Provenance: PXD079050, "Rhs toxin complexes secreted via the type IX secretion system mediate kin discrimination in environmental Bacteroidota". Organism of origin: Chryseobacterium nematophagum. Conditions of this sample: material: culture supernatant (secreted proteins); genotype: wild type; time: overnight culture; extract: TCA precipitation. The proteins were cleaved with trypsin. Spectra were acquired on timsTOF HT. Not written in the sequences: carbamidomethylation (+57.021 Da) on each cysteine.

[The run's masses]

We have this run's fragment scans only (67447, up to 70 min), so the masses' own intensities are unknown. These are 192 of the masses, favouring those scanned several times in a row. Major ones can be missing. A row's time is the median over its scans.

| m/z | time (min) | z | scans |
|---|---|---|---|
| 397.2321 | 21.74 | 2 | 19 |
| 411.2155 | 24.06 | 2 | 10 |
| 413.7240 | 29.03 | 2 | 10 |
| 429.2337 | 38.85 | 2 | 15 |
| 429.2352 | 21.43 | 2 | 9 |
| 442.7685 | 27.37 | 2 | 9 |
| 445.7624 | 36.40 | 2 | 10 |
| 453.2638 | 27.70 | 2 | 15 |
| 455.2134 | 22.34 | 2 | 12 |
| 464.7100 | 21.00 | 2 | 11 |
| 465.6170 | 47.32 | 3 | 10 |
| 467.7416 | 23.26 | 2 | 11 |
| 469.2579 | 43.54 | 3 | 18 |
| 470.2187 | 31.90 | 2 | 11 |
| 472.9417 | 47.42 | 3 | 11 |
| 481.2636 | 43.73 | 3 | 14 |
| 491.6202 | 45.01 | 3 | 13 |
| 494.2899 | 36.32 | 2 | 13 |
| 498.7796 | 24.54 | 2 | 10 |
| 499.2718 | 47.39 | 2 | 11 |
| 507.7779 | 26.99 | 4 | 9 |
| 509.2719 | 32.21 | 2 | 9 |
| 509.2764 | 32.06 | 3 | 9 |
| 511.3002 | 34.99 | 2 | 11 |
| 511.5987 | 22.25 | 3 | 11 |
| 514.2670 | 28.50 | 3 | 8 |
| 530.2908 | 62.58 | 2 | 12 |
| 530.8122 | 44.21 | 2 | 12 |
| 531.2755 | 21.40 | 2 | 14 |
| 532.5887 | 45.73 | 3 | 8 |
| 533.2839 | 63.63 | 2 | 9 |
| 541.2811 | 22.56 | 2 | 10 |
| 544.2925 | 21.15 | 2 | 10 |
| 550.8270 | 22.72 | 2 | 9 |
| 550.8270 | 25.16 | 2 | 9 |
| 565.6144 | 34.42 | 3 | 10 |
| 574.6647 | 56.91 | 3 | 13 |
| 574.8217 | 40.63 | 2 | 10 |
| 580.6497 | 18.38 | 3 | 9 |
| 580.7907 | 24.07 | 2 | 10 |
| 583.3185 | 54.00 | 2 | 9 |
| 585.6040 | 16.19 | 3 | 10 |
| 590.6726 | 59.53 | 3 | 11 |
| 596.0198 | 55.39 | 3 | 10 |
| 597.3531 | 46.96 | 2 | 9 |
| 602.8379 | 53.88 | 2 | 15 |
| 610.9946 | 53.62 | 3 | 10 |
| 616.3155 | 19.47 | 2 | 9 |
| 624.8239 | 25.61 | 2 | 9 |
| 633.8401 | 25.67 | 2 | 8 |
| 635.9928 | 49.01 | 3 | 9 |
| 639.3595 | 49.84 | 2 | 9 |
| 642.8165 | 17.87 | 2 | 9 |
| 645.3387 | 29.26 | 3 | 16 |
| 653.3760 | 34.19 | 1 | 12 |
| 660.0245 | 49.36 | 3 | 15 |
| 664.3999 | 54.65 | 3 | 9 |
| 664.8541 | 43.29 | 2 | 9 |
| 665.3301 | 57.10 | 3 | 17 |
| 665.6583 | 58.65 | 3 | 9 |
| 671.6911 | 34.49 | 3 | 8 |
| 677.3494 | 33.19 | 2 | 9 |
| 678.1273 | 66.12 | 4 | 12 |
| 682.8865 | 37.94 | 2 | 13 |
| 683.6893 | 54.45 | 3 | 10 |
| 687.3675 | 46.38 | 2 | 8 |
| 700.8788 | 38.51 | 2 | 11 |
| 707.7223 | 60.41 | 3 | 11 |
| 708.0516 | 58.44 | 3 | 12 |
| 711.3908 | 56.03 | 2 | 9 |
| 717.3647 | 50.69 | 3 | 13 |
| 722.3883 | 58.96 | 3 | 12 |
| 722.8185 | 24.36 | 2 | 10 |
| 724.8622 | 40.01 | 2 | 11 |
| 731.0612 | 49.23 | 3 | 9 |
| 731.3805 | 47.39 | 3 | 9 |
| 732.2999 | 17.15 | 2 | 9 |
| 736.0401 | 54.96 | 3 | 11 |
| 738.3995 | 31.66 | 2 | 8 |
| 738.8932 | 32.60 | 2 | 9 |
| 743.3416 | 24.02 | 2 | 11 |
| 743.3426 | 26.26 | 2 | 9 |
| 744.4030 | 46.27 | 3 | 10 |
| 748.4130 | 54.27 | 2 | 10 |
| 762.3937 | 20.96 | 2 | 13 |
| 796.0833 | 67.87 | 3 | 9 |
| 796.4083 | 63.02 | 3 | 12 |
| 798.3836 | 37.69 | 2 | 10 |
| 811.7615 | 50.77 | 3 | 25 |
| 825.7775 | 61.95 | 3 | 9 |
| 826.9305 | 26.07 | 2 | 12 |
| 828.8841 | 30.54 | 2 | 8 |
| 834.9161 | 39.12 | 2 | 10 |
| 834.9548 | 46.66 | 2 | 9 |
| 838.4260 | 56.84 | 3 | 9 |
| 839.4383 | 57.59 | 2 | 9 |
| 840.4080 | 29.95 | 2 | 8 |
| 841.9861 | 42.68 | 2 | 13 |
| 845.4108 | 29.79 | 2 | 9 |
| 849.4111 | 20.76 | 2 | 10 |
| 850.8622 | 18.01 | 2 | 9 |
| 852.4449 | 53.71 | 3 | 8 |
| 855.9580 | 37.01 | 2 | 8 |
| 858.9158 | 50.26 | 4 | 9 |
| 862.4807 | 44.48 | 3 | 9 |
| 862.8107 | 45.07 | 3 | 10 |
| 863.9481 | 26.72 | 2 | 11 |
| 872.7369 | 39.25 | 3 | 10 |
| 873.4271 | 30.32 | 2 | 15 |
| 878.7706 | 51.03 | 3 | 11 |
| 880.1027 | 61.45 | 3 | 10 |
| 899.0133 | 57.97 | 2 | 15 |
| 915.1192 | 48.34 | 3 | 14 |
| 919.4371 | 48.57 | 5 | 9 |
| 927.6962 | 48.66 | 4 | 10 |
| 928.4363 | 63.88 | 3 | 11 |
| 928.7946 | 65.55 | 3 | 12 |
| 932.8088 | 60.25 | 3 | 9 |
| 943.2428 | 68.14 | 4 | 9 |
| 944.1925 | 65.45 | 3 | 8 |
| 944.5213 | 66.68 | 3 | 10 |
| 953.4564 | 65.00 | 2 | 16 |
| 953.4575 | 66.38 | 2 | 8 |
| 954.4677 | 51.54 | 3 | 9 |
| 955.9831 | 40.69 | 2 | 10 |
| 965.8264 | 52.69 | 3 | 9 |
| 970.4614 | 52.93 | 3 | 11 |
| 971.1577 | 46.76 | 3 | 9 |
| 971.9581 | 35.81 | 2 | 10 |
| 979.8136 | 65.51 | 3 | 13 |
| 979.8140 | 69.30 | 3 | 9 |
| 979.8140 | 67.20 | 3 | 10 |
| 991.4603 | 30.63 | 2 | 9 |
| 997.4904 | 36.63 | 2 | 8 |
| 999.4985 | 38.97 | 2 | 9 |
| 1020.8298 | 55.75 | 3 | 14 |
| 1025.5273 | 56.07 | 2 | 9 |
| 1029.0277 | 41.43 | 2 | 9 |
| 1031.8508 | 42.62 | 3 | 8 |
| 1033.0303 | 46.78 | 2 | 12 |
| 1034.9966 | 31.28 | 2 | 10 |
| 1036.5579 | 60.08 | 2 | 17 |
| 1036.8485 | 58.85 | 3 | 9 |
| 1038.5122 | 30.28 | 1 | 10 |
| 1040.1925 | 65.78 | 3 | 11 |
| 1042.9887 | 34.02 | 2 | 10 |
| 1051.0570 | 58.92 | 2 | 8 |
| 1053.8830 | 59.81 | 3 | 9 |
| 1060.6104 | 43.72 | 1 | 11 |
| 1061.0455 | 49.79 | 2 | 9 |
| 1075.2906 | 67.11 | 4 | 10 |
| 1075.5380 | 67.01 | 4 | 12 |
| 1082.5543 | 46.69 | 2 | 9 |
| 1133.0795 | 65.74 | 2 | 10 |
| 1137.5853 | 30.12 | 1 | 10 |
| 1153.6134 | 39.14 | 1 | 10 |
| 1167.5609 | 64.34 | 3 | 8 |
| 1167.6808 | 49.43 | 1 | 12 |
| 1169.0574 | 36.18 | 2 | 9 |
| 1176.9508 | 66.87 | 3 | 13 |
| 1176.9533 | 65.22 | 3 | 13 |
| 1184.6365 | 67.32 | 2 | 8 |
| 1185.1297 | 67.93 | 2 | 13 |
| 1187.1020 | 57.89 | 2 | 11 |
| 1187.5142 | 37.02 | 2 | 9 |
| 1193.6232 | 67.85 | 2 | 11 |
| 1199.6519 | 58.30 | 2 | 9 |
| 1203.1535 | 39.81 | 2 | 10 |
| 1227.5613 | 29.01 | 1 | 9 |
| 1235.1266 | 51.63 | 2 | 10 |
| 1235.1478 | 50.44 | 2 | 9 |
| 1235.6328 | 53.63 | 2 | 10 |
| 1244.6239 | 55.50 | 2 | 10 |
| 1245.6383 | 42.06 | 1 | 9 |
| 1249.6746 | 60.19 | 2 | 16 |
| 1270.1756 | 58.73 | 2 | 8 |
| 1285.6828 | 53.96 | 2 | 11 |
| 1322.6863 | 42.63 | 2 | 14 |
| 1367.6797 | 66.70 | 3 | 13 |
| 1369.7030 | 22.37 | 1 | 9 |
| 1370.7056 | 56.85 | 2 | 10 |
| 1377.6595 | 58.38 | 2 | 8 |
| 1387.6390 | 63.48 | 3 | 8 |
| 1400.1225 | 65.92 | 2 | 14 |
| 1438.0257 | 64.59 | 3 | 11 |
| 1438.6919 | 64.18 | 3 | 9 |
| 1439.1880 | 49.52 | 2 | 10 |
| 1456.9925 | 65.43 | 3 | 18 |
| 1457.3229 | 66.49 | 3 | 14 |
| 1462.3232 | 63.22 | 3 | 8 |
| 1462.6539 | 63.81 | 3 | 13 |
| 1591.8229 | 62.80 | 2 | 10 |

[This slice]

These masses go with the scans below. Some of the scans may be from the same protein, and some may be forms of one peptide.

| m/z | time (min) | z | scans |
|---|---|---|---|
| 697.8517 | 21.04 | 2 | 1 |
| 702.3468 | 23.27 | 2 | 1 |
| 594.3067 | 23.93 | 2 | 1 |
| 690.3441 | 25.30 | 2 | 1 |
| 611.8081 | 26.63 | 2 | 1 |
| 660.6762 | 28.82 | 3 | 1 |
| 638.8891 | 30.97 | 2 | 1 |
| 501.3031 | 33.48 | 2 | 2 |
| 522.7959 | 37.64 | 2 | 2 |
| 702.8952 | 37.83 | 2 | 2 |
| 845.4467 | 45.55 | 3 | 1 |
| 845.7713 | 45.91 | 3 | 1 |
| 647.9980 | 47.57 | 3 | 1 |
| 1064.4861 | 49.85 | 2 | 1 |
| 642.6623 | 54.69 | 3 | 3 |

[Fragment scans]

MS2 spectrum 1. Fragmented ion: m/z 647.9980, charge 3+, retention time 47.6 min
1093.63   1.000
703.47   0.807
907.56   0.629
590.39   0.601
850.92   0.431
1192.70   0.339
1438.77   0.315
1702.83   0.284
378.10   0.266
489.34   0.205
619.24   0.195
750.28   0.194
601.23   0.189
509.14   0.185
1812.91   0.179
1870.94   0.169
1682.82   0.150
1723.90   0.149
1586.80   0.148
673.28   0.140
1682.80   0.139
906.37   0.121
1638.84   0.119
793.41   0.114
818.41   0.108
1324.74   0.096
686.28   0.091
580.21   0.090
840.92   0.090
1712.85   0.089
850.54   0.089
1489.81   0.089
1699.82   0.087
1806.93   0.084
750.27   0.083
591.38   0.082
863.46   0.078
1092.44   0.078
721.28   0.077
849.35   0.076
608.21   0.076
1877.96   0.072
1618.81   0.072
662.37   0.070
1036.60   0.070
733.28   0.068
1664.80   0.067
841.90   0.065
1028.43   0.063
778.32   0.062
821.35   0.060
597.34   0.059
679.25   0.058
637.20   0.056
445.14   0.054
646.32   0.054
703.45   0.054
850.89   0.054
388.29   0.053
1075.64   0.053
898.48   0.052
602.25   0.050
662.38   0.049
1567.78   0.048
Peaks accounted for:
y3 +LKK 388.29
y4 +T 489.34
y5 +T 590.39
y6 +L 703.47
y7 +F 850.54
y8 +G 907.56
y9 +E 1036.60
y10 +G 1093.63
y11 +V 1192.70
y12++ +M 662.37
y13 +D 1438.77
y14++ +M[+15.9949] 793.41
y15++ +D 850.92
y17 +GI 1870.94
b6 619.24
b7 +M 750.28
b8 +V 849.35
b9 +G 906.37
b11 +EG 1092.44
y14-H2O 1567.78
y15-H2O 1682.82
y17-CH4SO 1806.93
b6-H2O 601.23
b7-CH4SO 686.28
b11-CH4SO 1028.43
a8 821.35
internal DM[+15.9949]D 378.10
internal DM[+15.9949]DM 509.14
Top candidate: AGIDM[+15.9949]DMVGEGFLTTLKK (0.99)
Protein: Periplasmic beta-glucosidase (bglX, A0A3M7L6Z4)

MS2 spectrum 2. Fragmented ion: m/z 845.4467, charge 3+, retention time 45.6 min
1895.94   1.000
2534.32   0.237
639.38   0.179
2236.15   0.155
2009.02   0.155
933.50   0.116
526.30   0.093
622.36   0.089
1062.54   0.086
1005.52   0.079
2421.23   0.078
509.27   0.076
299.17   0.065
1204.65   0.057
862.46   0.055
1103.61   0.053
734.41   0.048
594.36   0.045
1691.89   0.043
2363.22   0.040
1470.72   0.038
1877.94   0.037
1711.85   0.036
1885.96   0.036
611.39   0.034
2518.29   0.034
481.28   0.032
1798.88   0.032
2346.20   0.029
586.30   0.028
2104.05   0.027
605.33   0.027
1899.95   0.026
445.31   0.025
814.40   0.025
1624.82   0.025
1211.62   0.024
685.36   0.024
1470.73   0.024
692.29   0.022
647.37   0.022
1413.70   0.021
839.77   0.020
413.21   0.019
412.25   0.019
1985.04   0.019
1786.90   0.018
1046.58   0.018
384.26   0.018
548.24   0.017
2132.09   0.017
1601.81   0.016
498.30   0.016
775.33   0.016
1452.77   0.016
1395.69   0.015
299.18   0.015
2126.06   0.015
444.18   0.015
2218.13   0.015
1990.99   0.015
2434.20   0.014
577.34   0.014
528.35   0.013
Peaks accounted for:
y4 445.31
y6 +SD 647.37
y7 +S 734.41
y8 +Q 862.46
y9 +A 933.50
y10 +L 1046.58
y11 +G 1103.61
y12 +T 1204.65
y14 +FT 1452.77
y16 +GD 1624.82
y17 +S 1711.85
y18 +S 1798.88
y19 +P 1895.94
y20 +L 2009.02
y22 +LN 2236.15
y24 +GQ 2421.23
b3 +IGQ 299.17
b4 +L 412.25
b5 +N 526.30
b6 +L 639.38
b16 1601.81
y19-H2O 1877.94
y22-H2O 2218.13
y23-H2O 2346.20
b5-NH3 509.27
b6-NH3 622.36
b14-H2O 1413.70
b15-H2O 1470.72
a4 384.26
a5 498.30
a6 611.39
precursor-NH3+++ 839.77
precursor 2534.32
internal GQLN 413.21
internal PSSGD 444.18
Top candidate: IGQLNLPSSGDFTTGLAQSSDIGKK (0.99)
Protein: Periplasmic beta-glucosidase (bglX, A0A3M7L6Z4)

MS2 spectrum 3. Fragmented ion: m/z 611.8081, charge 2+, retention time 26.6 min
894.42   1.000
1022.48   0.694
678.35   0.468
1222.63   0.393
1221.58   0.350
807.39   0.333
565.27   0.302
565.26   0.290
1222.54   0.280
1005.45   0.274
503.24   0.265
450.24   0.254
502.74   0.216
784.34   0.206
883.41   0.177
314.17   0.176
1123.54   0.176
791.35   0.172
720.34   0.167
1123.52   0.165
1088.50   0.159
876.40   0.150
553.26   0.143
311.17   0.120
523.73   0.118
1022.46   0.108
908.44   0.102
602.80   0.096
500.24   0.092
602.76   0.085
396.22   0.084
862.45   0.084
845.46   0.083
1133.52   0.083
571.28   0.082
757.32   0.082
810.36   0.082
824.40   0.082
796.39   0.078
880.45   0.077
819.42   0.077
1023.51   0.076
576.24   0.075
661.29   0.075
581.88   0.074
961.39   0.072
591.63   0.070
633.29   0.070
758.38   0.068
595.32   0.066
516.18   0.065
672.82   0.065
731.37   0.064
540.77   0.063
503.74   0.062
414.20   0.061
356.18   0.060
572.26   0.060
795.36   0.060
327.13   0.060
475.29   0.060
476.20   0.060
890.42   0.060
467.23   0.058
Peaks accounted for:
y4 450.24
y5 +D 565.27
y6 +I 678.35
y7 +E 807.39
y8 +S 894.42
y9 +Q 1022.48
y10 +T 1123.52
y8-H2O 876.40
y9-NH3 1005.45
y9-H2O++ 502.74
y10-H2O++ 553.26
b3-H2O 311.17
precursor-H2O++ 602.80
y9-H2O++ 13C 503.24
Top candidate: VTQSEIDMATK (0.99)
Protein: Periplasmic beta-glucosidase (bglX, A0A3M7L6Z4)

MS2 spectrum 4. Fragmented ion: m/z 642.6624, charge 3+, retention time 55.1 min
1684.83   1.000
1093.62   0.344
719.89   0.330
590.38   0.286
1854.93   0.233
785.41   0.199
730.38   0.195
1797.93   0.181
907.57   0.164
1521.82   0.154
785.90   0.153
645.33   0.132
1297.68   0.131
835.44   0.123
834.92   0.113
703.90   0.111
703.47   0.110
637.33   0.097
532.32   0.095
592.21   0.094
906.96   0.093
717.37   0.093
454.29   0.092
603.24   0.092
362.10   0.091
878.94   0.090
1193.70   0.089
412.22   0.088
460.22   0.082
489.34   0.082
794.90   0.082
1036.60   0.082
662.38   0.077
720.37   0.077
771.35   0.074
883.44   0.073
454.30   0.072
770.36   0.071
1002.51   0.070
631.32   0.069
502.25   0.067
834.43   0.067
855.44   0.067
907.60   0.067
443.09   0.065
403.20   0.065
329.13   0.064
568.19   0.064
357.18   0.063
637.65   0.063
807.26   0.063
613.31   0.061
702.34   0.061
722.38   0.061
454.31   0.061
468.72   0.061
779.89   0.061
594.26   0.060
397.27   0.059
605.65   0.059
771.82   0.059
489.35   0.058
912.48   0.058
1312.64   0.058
Compared with scan 1, this peptide measures about 16.01 Da lighter. The peaks in common include scan 1's y4, y5, y6, y8, y9, y10 and y12++. Moved by the same mass, divided by the ion's charge: that scan's b6 to 603.24, y14++ to 785.41, y17 to 1854.93.
Peaks accounted for:
y4 489.34
y5 +T 590.38
y6 +L 703.47
y8 +GF 907.57
y8++ 454.29
y9 +E 1036.60
y10 +G 1093.62
y12++ +MV 662.38
y13++ +D 719.89
y14++ +M 785.41
y15 +D 1684.83
y16 +I 1797.93
y17 +G 1854.93
b4 357.18
b6 +MD 603.24
internal DMD 362.10
Top candidate: AGIDMDMVGEGFLTTLKK (0.99)
Protein: Periplasmic beta-glucosidase (bglX, A0A3M7L6Z4)

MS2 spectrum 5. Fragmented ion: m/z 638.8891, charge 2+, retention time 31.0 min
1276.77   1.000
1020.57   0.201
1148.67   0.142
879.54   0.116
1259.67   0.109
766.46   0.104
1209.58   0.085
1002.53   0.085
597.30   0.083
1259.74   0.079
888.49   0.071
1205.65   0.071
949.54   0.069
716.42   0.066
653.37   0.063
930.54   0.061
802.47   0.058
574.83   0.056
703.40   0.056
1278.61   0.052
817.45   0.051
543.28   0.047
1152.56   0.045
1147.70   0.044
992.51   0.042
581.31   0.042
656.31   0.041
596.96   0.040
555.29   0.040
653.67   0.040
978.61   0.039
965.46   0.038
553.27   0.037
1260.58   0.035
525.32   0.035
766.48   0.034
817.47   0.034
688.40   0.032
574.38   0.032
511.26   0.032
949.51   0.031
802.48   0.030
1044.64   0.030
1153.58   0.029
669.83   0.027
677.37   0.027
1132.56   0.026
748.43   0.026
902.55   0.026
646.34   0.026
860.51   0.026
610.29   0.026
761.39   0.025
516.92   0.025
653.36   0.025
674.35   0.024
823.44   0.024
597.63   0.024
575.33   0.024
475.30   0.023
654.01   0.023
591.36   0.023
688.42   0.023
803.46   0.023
Peaks accounted for:
y6 703.40
y7 +V 802.47
y8 +F 949.54
y9 +A 1020.57
y10 +K 1148.67
y10++ 574.83
b4 475.30
b5 +V 574.38
b7 +EN 817.45
b8 +L 930.54
a8 902.55
precursor 1276.77
Top candidate: KKAFVENLLSK (0.99)
Protein: Periplasmic beta-glucosidase (bglX, A0A3M7L6Z4)

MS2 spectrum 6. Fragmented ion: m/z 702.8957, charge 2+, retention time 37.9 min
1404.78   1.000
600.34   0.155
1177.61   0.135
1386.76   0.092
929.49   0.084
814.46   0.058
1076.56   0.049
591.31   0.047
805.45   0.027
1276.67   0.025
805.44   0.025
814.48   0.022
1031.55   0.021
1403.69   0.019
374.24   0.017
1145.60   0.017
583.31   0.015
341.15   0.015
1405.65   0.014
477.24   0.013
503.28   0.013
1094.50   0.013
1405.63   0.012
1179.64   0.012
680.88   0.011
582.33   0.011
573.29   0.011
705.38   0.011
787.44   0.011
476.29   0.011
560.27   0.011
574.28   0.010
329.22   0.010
Peaks accounted for:
y3 +NLK 374.24
y4 +E 503.28
y5 +P 600.34
y7 +IT 814.46
y8 +D 929.49
y9 +F 1076.56
y10 +T 1177.61
y11 +V 1276.67
b3 +KVT 329.22
b4 +F 476.29
b5 +D 591.31
b7 +IT 805.45
b9 +PE 1031.55
b10 +N 1145.60
b10++ 573.29
y5-H2O 582.33
y5-NH3 583.31
b5-NH3 574.28
b7-H2O 787.44
precursor 1404.78
internal PEN 341.15
internal TFDI 477.24
Top candidate: KVTFDITPENLK (0.99)
Protein: Periplasmic beta-glucosidase (bglX, A0A3M7L6Z4)

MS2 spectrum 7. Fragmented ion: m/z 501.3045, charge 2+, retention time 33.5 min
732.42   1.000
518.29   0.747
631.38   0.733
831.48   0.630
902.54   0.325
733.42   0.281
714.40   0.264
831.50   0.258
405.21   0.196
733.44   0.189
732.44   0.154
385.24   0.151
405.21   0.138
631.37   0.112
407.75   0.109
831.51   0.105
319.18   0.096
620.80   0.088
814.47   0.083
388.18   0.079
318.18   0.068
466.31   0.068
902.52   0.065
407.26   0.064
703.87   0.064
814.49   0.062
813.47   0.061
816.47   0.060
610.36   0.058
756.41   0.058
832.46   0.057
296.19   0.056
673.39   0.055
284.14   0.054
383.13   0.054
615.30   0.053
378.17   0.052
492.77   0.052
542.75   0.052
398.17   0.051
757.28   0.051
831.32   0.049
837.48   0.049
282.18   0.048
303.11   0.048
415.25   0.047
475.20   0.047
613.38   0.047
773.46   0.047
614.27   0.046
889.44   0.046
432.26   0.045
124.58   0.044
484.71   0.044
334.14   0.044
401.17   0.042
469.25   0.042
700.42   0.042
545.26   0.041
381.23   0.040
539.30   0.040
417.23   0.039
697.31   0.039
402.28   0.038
Peaks accounted for:
y3 +NGK 318.18
y4 +S 405.21
y5 +L 518.29
y6 +L 631.38
y7 +T 732.42
y8 +V 831.50
y9 +A 902.54
y4-NH3 388.18
y6-H2O 613.38
y7-H2O 714.40
y8-H2O 813.47
y8-NH3 814.47
b5-H2O 466.31
b9-H2O 837.48
internal AVTL 385.24
Top candidate: VAVTLLSNGK (0.99)
Protein: Alpha/beta hydrolase (D1632_10980, A0A3M7LDE8)

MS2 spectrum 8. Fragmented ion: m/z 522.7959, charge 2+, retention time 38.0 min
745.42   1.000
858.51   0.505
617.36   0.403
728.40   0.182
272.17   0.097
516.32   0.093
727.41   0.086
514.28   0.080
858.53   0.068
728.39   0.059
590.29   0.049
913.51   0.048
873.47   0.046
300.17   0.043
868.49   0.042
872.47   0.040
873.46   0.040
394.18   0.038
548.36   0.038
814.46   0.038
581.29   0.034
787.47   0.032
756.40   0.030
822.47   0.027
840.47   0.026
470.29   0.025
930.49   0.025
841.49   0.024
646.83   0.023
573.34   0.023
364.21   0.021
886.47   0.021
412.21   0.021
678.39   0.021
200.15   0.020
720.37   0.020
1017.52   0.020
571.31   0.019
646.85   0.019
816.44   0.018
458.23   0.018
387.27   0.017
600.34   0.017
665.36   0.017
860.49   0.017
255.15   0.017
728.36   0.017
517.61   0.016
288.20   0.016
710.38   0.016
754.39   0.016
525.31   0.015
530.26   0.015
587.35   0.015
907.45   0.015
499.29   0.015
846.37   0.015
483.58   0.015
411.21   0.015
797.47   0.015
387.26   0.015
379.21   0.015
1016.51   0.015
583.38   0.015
Peaks accounted for:
y2 +LR 288.20
y3 +V 387.27
y4 +E 516.32
y5 +T 617.36
y6 +Q 745.42
y7 +L 858.51
b2 +WL 300.17
y4-NH3 499.29
y5-NH3 600.34
y6-H2O 727.41
y6-NH3 728.39
y6-H2O++ 364.21
y7-NH3 841.49
b3-NH3 411.21
a2 272.17
precursor-NH3++ 514.28
internal QTEV 458.23
Top candidate: WLQTEVLR (0.99)
Protein: Periplasmic beta-glucosidase (bglX, A0A3M7L6Z4)

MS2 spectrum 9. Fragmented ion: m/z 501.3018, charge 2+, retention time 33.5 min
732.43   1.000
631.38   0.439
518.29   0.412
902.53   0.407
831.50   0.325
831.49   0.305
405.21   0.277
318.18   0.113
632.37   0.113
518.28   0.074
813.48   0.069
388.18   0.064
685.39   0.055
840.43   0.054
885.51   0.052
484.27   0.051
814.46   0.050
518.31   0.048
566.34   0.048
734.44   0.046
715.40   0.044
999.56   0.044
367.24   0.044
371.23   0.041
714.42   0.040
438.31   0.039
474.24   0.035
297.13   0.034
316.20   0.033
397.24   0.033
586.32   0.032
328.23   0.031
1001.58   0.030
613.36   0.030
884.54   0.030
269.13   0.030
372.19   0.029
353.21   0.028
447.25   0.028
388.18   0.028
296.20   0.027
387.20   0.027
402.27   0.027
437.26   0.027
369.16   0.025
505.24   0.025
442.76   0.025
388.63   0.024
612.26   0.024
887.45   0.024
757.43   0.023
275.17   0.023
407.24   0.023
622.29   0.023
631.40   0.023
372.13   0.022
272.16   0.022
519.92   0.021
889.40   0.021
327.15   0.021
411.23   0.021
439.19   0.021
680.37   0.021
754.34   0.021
The same precursor as scan 7 and at about the same time. The peaks in common include scan 7's y3, y4, y5, y6, y7, y8 and y9.
Peaks accounted for:
y3 +NGK 318.18
y4 +S 405.21
y5 +L 518.29
y6 +L 631.38
y7 +T 732.43
y8 +V 831.49
y9 +A 902.53
b4 371.23
y4-H2O 387.20
y4-NH3 388.18
y6-H2O 613.36
y7-H2O 714.42
y7-NH3 715.40
y8-H2O 813.48
y8-NH3 814.46
y8-H2O++ 407.24
y9-NH3 885.51
y9-H2O++ 442.76
b4-H2O 353.21
internal AVT 272.16
internal TLL 328.23
Top candidate: VAVTLLSNGK (0.99)
Protein: Alpha/beta hydrolase (D1632_10980, A0A3M7LDE8)

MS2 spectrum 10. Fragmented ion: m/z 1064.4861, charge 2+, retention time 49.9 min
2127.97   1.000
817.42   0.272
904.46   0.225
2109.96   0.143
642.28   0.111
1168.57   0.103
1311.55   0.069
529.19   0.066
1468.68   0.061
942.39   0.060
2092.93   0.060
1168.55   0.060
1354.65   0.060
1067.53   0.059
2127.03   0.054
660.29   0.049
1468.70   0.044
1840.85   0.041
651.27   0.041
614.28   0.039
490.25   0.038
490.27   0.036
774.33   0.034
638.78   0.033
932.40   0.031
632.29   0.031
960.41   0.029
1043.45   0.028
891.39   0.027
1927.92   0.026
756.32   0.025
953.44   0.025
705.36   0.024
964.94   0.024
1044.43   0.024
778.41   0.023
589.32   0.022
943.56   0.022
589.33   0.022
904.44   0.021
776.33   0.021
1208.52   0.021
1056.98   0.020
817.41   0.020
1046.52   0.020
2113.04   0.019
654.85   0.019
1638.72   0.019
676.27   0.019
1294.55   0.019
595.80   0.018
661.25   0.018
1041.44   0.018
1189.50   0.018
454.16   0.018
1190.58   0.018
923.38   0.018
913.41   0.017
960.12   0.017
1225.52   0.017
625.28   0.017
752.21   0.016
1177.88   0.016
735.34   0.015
Peaks accounted for:
y4 490.27
y5 +V 589.33
y7 +PM 817.42
y8 +S 904.46
y9 +Y 1067.53
y10 +T 1168.57
y11 +W 1354.65
y12 +N 1468.68
y16 1840.85
y17 +S 1927.92
b7 660.29
b8 +N 774.33
b9 +W 960.41
b12 +TYS 1311.55
b15 +PMV 1638.72
b6-H2O 529.19
b7-H2O 642.28
b8-H2O 756.32
b9-H2O 942.39
b10-H2O 1043.45
b10-NH3 1044.43
a7 632.29
precursor 2127.97
Top candidate: EASSDGINWTYSPMVDISR (0.99)
Protein: Periplasmic beta-glucosidase (bglX, A0A3M7L6Z4)

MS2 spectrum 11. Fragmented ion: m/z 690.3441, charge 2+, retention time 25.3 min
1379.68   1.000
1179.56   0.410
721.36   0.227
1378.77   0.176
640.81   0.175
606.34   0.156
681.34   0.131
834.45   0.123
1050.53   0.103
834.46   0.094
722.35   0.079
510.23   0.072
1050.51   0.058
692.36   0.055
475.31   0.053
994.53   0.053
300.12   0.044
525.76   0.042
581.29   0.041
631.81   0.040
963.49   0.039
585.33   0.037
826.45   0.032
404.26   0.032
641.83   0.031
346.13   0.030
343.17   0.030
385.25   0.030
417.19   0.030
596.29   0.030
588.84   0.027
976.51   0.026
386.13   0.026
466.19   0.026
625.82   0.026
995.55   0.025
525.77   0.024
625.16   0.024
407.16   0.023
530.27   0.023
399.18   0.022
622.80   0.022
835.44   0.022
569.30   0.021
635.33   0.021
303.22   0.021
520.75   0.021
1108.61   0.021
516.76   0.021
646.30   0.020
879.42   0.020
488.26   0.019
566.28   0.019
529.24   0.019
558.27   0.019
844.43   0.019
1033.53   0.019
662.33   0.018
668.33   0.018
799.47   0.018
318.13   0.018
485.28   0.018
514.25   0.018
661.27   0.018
Peaks accounted for:
y2 +KR 303.22
y3 +T 404.26
y4 +A 475.31
y5 +M 606.34
y6 +D 721.36
y7 +I 834.45
y8 +E 963.49
y9 +S 1050.53
y9++ 525.76
y10 +Q[+0.9840] 1179.56
y11++ +T 640.81
b4 417.19
y9-H2O++ 516.76
y10-H2O++ 581.29
y11-H2O++ 631.81
b4-H2O 399.18
precursor-H2O++ 681.34
precursor 1379.68
internal Q[+0.9840]SE 346.13
Top candidate: VTQ[+0.9840]SEIDMATKR (0.99)
Protein: Periplasmic beta-glucosidase (bglX, A0A3M7L6Z4)

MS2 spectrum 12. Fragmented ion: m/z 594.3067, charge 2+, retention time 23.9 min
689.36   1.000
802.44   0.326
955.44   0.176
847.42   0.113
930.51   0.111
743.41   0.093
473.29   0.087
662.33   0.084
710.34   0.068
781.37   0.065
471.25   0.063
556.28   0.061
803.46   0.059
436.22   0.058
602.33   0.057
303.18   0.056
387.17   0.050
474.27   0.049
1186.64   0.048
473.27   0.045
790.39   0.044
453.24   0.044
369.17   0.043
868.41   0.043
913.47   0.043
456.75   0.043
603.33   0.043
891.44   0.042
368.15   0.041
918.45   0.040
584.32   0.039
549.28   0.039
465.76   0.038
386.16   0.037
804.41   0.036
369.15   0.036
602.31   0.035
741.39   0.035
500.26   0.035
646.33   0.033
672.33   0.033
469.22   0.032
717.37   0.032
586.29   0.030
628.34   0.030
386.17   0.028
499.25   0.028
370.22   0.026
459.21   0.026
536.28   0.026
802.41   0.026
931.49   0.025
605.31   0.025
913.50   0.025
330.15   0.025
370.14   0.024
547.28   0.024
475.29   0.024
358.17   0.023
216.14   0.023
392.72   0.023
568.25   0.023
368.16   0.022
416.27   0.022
Peaks accounted for:
y2 +QR 303.18
y3 +I 416.27
y4 +G 473.29
y5 +E 602.33
y6 +S 689.36
y7 +I 802.44
y8 +Q 930.51
y8++ 465.76
b4 386.16
b5 +I 499.25
b6 +S 586.29
y5-H2O 584.32
y6-NH3 672.33
y7-H2O++ 392.72
y8-NH3 913.47
y8-H2O++ 456.75
b4-H2O 368.15
b4-NH3 369.15
b9-NH3 868.41
Top candidate: EGAQISEGIQR (0.99)
Protein: Alpha/beta hydrolase (D1632_10980, A0A3M7LDE8)

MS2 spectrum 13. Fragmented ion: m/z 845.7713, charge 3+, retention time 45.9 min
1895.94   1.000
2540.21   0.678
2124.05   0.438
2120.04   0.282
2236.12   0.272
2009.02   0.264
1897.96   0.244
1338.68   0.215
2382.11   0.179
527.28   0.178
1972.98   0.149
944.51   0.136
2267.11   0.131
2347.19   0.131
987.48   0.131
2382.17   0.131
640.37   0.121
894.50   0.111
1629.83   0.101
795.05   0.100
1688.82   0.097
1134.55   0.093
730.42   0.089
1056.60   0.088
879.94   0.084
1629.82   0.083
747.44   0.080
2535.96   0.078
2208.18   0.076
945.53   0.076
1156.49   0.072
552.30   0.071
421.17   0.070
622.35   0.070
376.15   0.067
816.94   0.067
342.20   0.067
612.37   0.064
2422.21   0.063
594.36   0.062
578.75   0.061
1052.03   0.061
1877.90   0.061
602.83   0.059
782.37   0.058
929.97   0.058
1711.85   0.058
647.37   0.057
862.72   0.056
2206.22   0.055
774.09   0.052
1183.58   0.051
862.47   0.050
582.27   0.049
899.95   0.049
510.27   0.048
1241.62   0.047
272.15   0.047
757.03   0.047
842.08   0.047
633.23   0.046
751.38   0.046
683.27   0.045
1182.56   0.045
Peaks accounted for:
y6 647.37
y8 +QS 862.47
y11++ +GLA 552.30
y12++ +T 602.83
y17 1711.85
y18++ +S 899.95
y19 +P 1895.94
y20 +L 2009.02
y22 +LN 2236.12
y24 +GQ[+0.9840] 2422.21
b5 527.28
b6 +L 640.37
y19-H2O 1877.90
y23-H2O 2347.19
b6-H2O 622.35
a6 612.37
internal GDFT 421.17
Top candidate: IGQ[+0.9840]LNLPSSGDFTTGLAQSSDIGKK (0.45); IGQLN[+0.9840]LPSSGDFTTGLAQSSDIGKK (0.40)
Protein: Periplasmic beta-glucosidase (bglX, A0A3M7L6Z4)

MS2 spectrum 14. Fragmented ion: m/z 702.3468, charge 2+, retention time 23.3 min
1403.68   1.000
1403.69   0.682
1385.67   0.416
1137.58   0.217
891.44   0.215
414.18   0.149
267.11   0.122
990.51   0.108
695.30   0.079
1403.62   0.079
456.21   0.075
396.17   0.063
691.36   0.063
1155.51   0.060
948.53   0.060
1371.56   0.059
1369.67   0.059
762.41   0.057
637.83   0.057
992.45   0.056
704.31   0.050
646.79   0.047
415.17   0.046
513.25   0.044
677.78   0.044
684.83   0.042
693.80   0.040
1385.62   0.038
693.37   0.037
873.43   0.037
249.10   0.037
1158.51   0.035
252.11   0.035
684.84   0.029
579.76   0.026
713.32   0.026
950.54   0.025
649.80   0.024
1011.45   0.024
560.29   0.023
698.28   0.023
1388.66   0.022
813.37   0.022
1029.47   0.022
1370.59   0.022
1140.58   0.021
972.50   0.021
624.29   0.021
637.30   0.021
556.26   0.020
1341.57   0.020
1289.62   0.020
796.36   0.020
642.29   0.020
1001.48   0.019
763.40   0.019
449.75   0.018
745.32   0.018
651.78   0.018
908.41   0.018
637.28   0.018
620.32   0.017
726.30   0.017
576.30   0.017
Peaks accounted for:
y6 691.36
y7 +A 762.41
y8 +E 891.44
y9 +V 990.51
y10 +F 1137.58
y11++ +H 637.83
b2 +EH 267.11
b3 +F 414.18
b4 +V 513.25
b5 +E 642.29
b6 +A 713.32
b9 +TNT 1029.47
b10 +E 1158.51
b10++ 579.76
y8-H2O 873.43
y9-H2O 972.50
y10-H2O++ 560.29
b2-H2O 249.10
b3-H2O 396.17
b7-H2O 796.36
b9-H2O 1011.45
precursor 1403.68
Top candidate: EHFVEATNTEVK (0.75)

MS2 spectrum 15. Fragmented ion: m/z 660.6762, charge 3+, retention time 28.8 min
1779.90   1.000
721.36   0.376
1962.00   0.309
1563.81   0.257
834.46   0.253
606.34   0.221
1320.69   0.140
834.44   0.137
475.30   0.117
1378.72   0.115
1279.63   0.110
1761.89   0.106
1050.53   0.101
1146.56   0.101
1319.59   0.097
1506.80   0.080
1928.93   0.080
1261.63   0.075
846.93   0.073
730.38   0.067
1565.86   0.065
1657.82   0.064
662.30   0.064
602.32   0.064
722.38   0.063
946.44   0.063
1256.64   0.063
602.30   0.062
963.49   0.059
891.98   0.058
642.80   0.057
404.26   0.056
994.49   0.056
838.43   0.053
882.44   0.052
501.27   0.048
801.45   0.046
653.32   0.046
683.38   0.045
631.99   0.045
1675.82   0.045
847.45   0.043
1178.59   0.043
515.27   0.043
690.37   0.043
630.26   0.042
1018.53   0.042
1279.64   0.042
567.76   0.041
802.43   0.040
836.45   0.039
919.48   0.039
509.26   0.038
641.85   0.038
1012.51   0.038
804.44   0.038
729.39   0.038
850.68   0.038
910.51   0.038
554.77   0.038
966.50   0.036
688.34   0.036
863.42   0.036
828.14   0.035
Compared with scan 11, the neutral mass is about 600.33 Da heavier. Recurring here: that scan's y3, y4, y5, y6, y7, y8 and y9. Moved by the same mass: scan 11's y10 to 1779.90 (y16 here).
Peaks accounted for:
y3 +TKR 404.26
y4 +A 475.30
y5 +M 606.34
y6 +D 721.36
y7 +I 834.44
y8 +E 963.49
y9 +S 1050.53
y10 +Q 1178.59
y11 +T 1279.63
y12 +V 1378.72
y13 +K 1506.80
y14 +G 1563.81
y15++ +E 846.93
y16 +S 1779.90
b6 602.32
b8 +VT 802.43
b10++ +QS 509.26
b11 +E 1146.56
y11-H2O 1261.63
y15-NH3 1675.82
y15-NH3++ 838.43
y16-H2O 1761.89
b7-H2O 683.38
Top candidate: SLSEGKVTQSEIDMATKR (0.99)
Protein: Periplasmic beta-glucosidase (bglX, A0A3M7L6Z4)

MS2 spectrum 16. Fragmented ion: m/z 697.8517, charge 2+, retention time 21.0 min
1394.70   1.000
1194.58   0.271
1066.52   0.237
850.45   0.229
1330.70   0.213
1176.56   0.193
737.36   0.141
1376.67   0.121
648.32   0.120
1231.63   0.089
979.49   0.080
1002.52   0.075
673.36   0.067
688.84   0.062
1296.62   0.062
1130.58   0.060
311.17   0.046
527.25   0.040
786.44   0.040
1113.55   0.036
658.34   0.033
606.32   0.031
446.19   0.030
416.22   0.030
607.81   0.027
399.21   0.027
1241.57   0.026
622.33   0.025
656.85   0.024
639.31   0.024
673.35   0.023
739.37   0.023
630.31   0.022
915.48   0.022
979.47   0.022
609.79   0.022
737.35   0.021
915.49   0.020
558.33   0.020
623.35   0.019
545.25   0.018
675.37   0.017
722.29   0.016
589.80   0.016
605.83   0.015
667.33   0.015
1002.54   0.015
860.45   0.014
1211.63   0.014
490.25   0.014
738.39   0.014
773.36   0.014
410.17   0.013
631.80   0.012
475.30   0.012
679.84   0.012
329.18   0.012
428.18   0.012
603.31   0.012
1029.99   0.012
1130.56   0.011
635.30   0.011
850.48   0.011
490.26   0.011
Against scan 11, this peptide measures about 15.02 Da heavier. Recurring here: scan 11's y4. Moved by the same mass, divided by the ion's charge: that scan's y10 to 1194.58, y11++ to 648.32.
Peaks accounted for:
y4 475.30
y5 +M[+15.9949] 622.33
y6 +D 737.36
y7 +I 850.45
y8 +E 979.49
y8++ 490.25
y9 +S 1066.52
y10 +Q 1194.58
y11++ +T 648.32
b3 +VTQ 329.18
b4 +S 416.22
b5 +E 545.25
b6 +I 658.34
b7 +D 773.36
y5-CH4SO 558.33
y6-CH4SO 673.36
y7-CH4SO 786.44
y8-CH4SO 915.49
y9-CH4SO 1002.52
y10-CH4SO 1130.58
y10-H2O 1176.56
y11-CH4SO 1231.63
y11-H2O++ 639.31
b3-H2O 311.17
b5-H2O 527.25
precursor-H2O++ 688.84
precursor 1394.70
internal TQSE 446.19
Top candidate: VTQSEIDM[+15.9949]ATKR (0.99)
Protein: Periplasmic beta-glucosidase (bglX, A0A3M7L6Z4)

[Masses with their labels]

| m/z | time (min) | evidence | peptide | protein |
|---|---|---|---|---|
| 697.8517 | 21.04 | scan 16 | VTQSEIDM[+15.9949]ATKR | bglX |
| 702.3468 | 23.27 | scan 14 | EHFVEATNTEVK (uncertain) | - |
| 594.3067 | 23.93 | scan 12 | EGAQISEGIQR | Alpha/beta hydrolase (A0A3M7LDE8) |
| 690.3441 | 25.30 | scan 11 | VTQ[+0.9840]SEIDMATKR | bglX |
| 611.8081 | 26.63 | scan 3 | VTQSEIDMATK | bglX |
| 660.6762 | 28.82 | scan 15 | SLSEGKVTQSEIDMATKR | bglX |
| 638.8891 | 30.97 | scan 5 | KKAFVENLLSK | bglX |
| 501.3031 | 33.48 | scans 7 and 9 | VAVTLLSNGK | Alpha/beta hydrolase (A0A3M7LDE8) |
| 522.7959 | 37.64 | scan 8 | WLQTEVLR | bglX |
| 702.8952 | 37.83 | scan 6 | KVTFDITPENLK | bglX |
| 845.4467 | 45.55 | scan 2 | IGQLNLPSSGDFTTGLAQSSDIGKK | bglX |
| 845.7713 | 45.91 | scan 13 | IGQ[+0.9840]LNLPSSGDFTTGLAQSSDIGKK (site uncertain) | bglX |
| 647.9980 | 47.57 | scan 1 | AGIDM[+15.9949]DMVGEGFLTTLKK | bglX |
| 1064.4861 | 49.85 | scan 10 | EASSDGINWTYSPMVDISR | bglX |
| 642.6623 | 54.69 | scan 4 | AGIDMDMVGEGFLTTLKK | bglX |

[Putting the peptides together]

- Scans 1, 2, 3, 4, 5, 6, 8, 10, 11, 13, 15 and 16: 9 peptides of Periplasmic beta-glucosidase (bglX, A0A3M7L6Z4). These scans cover residues 38-48, 55-79, 153-171, 276-283, 320-355 and 729-740 of its 775 residues.
- Scans 7, 9 and 12: 2 peptides of Alpha/beta hydrolase (D1632_10980, A0A3M7LDE8). These scans cover residues 169-179 and 235-244 of its 273 residues.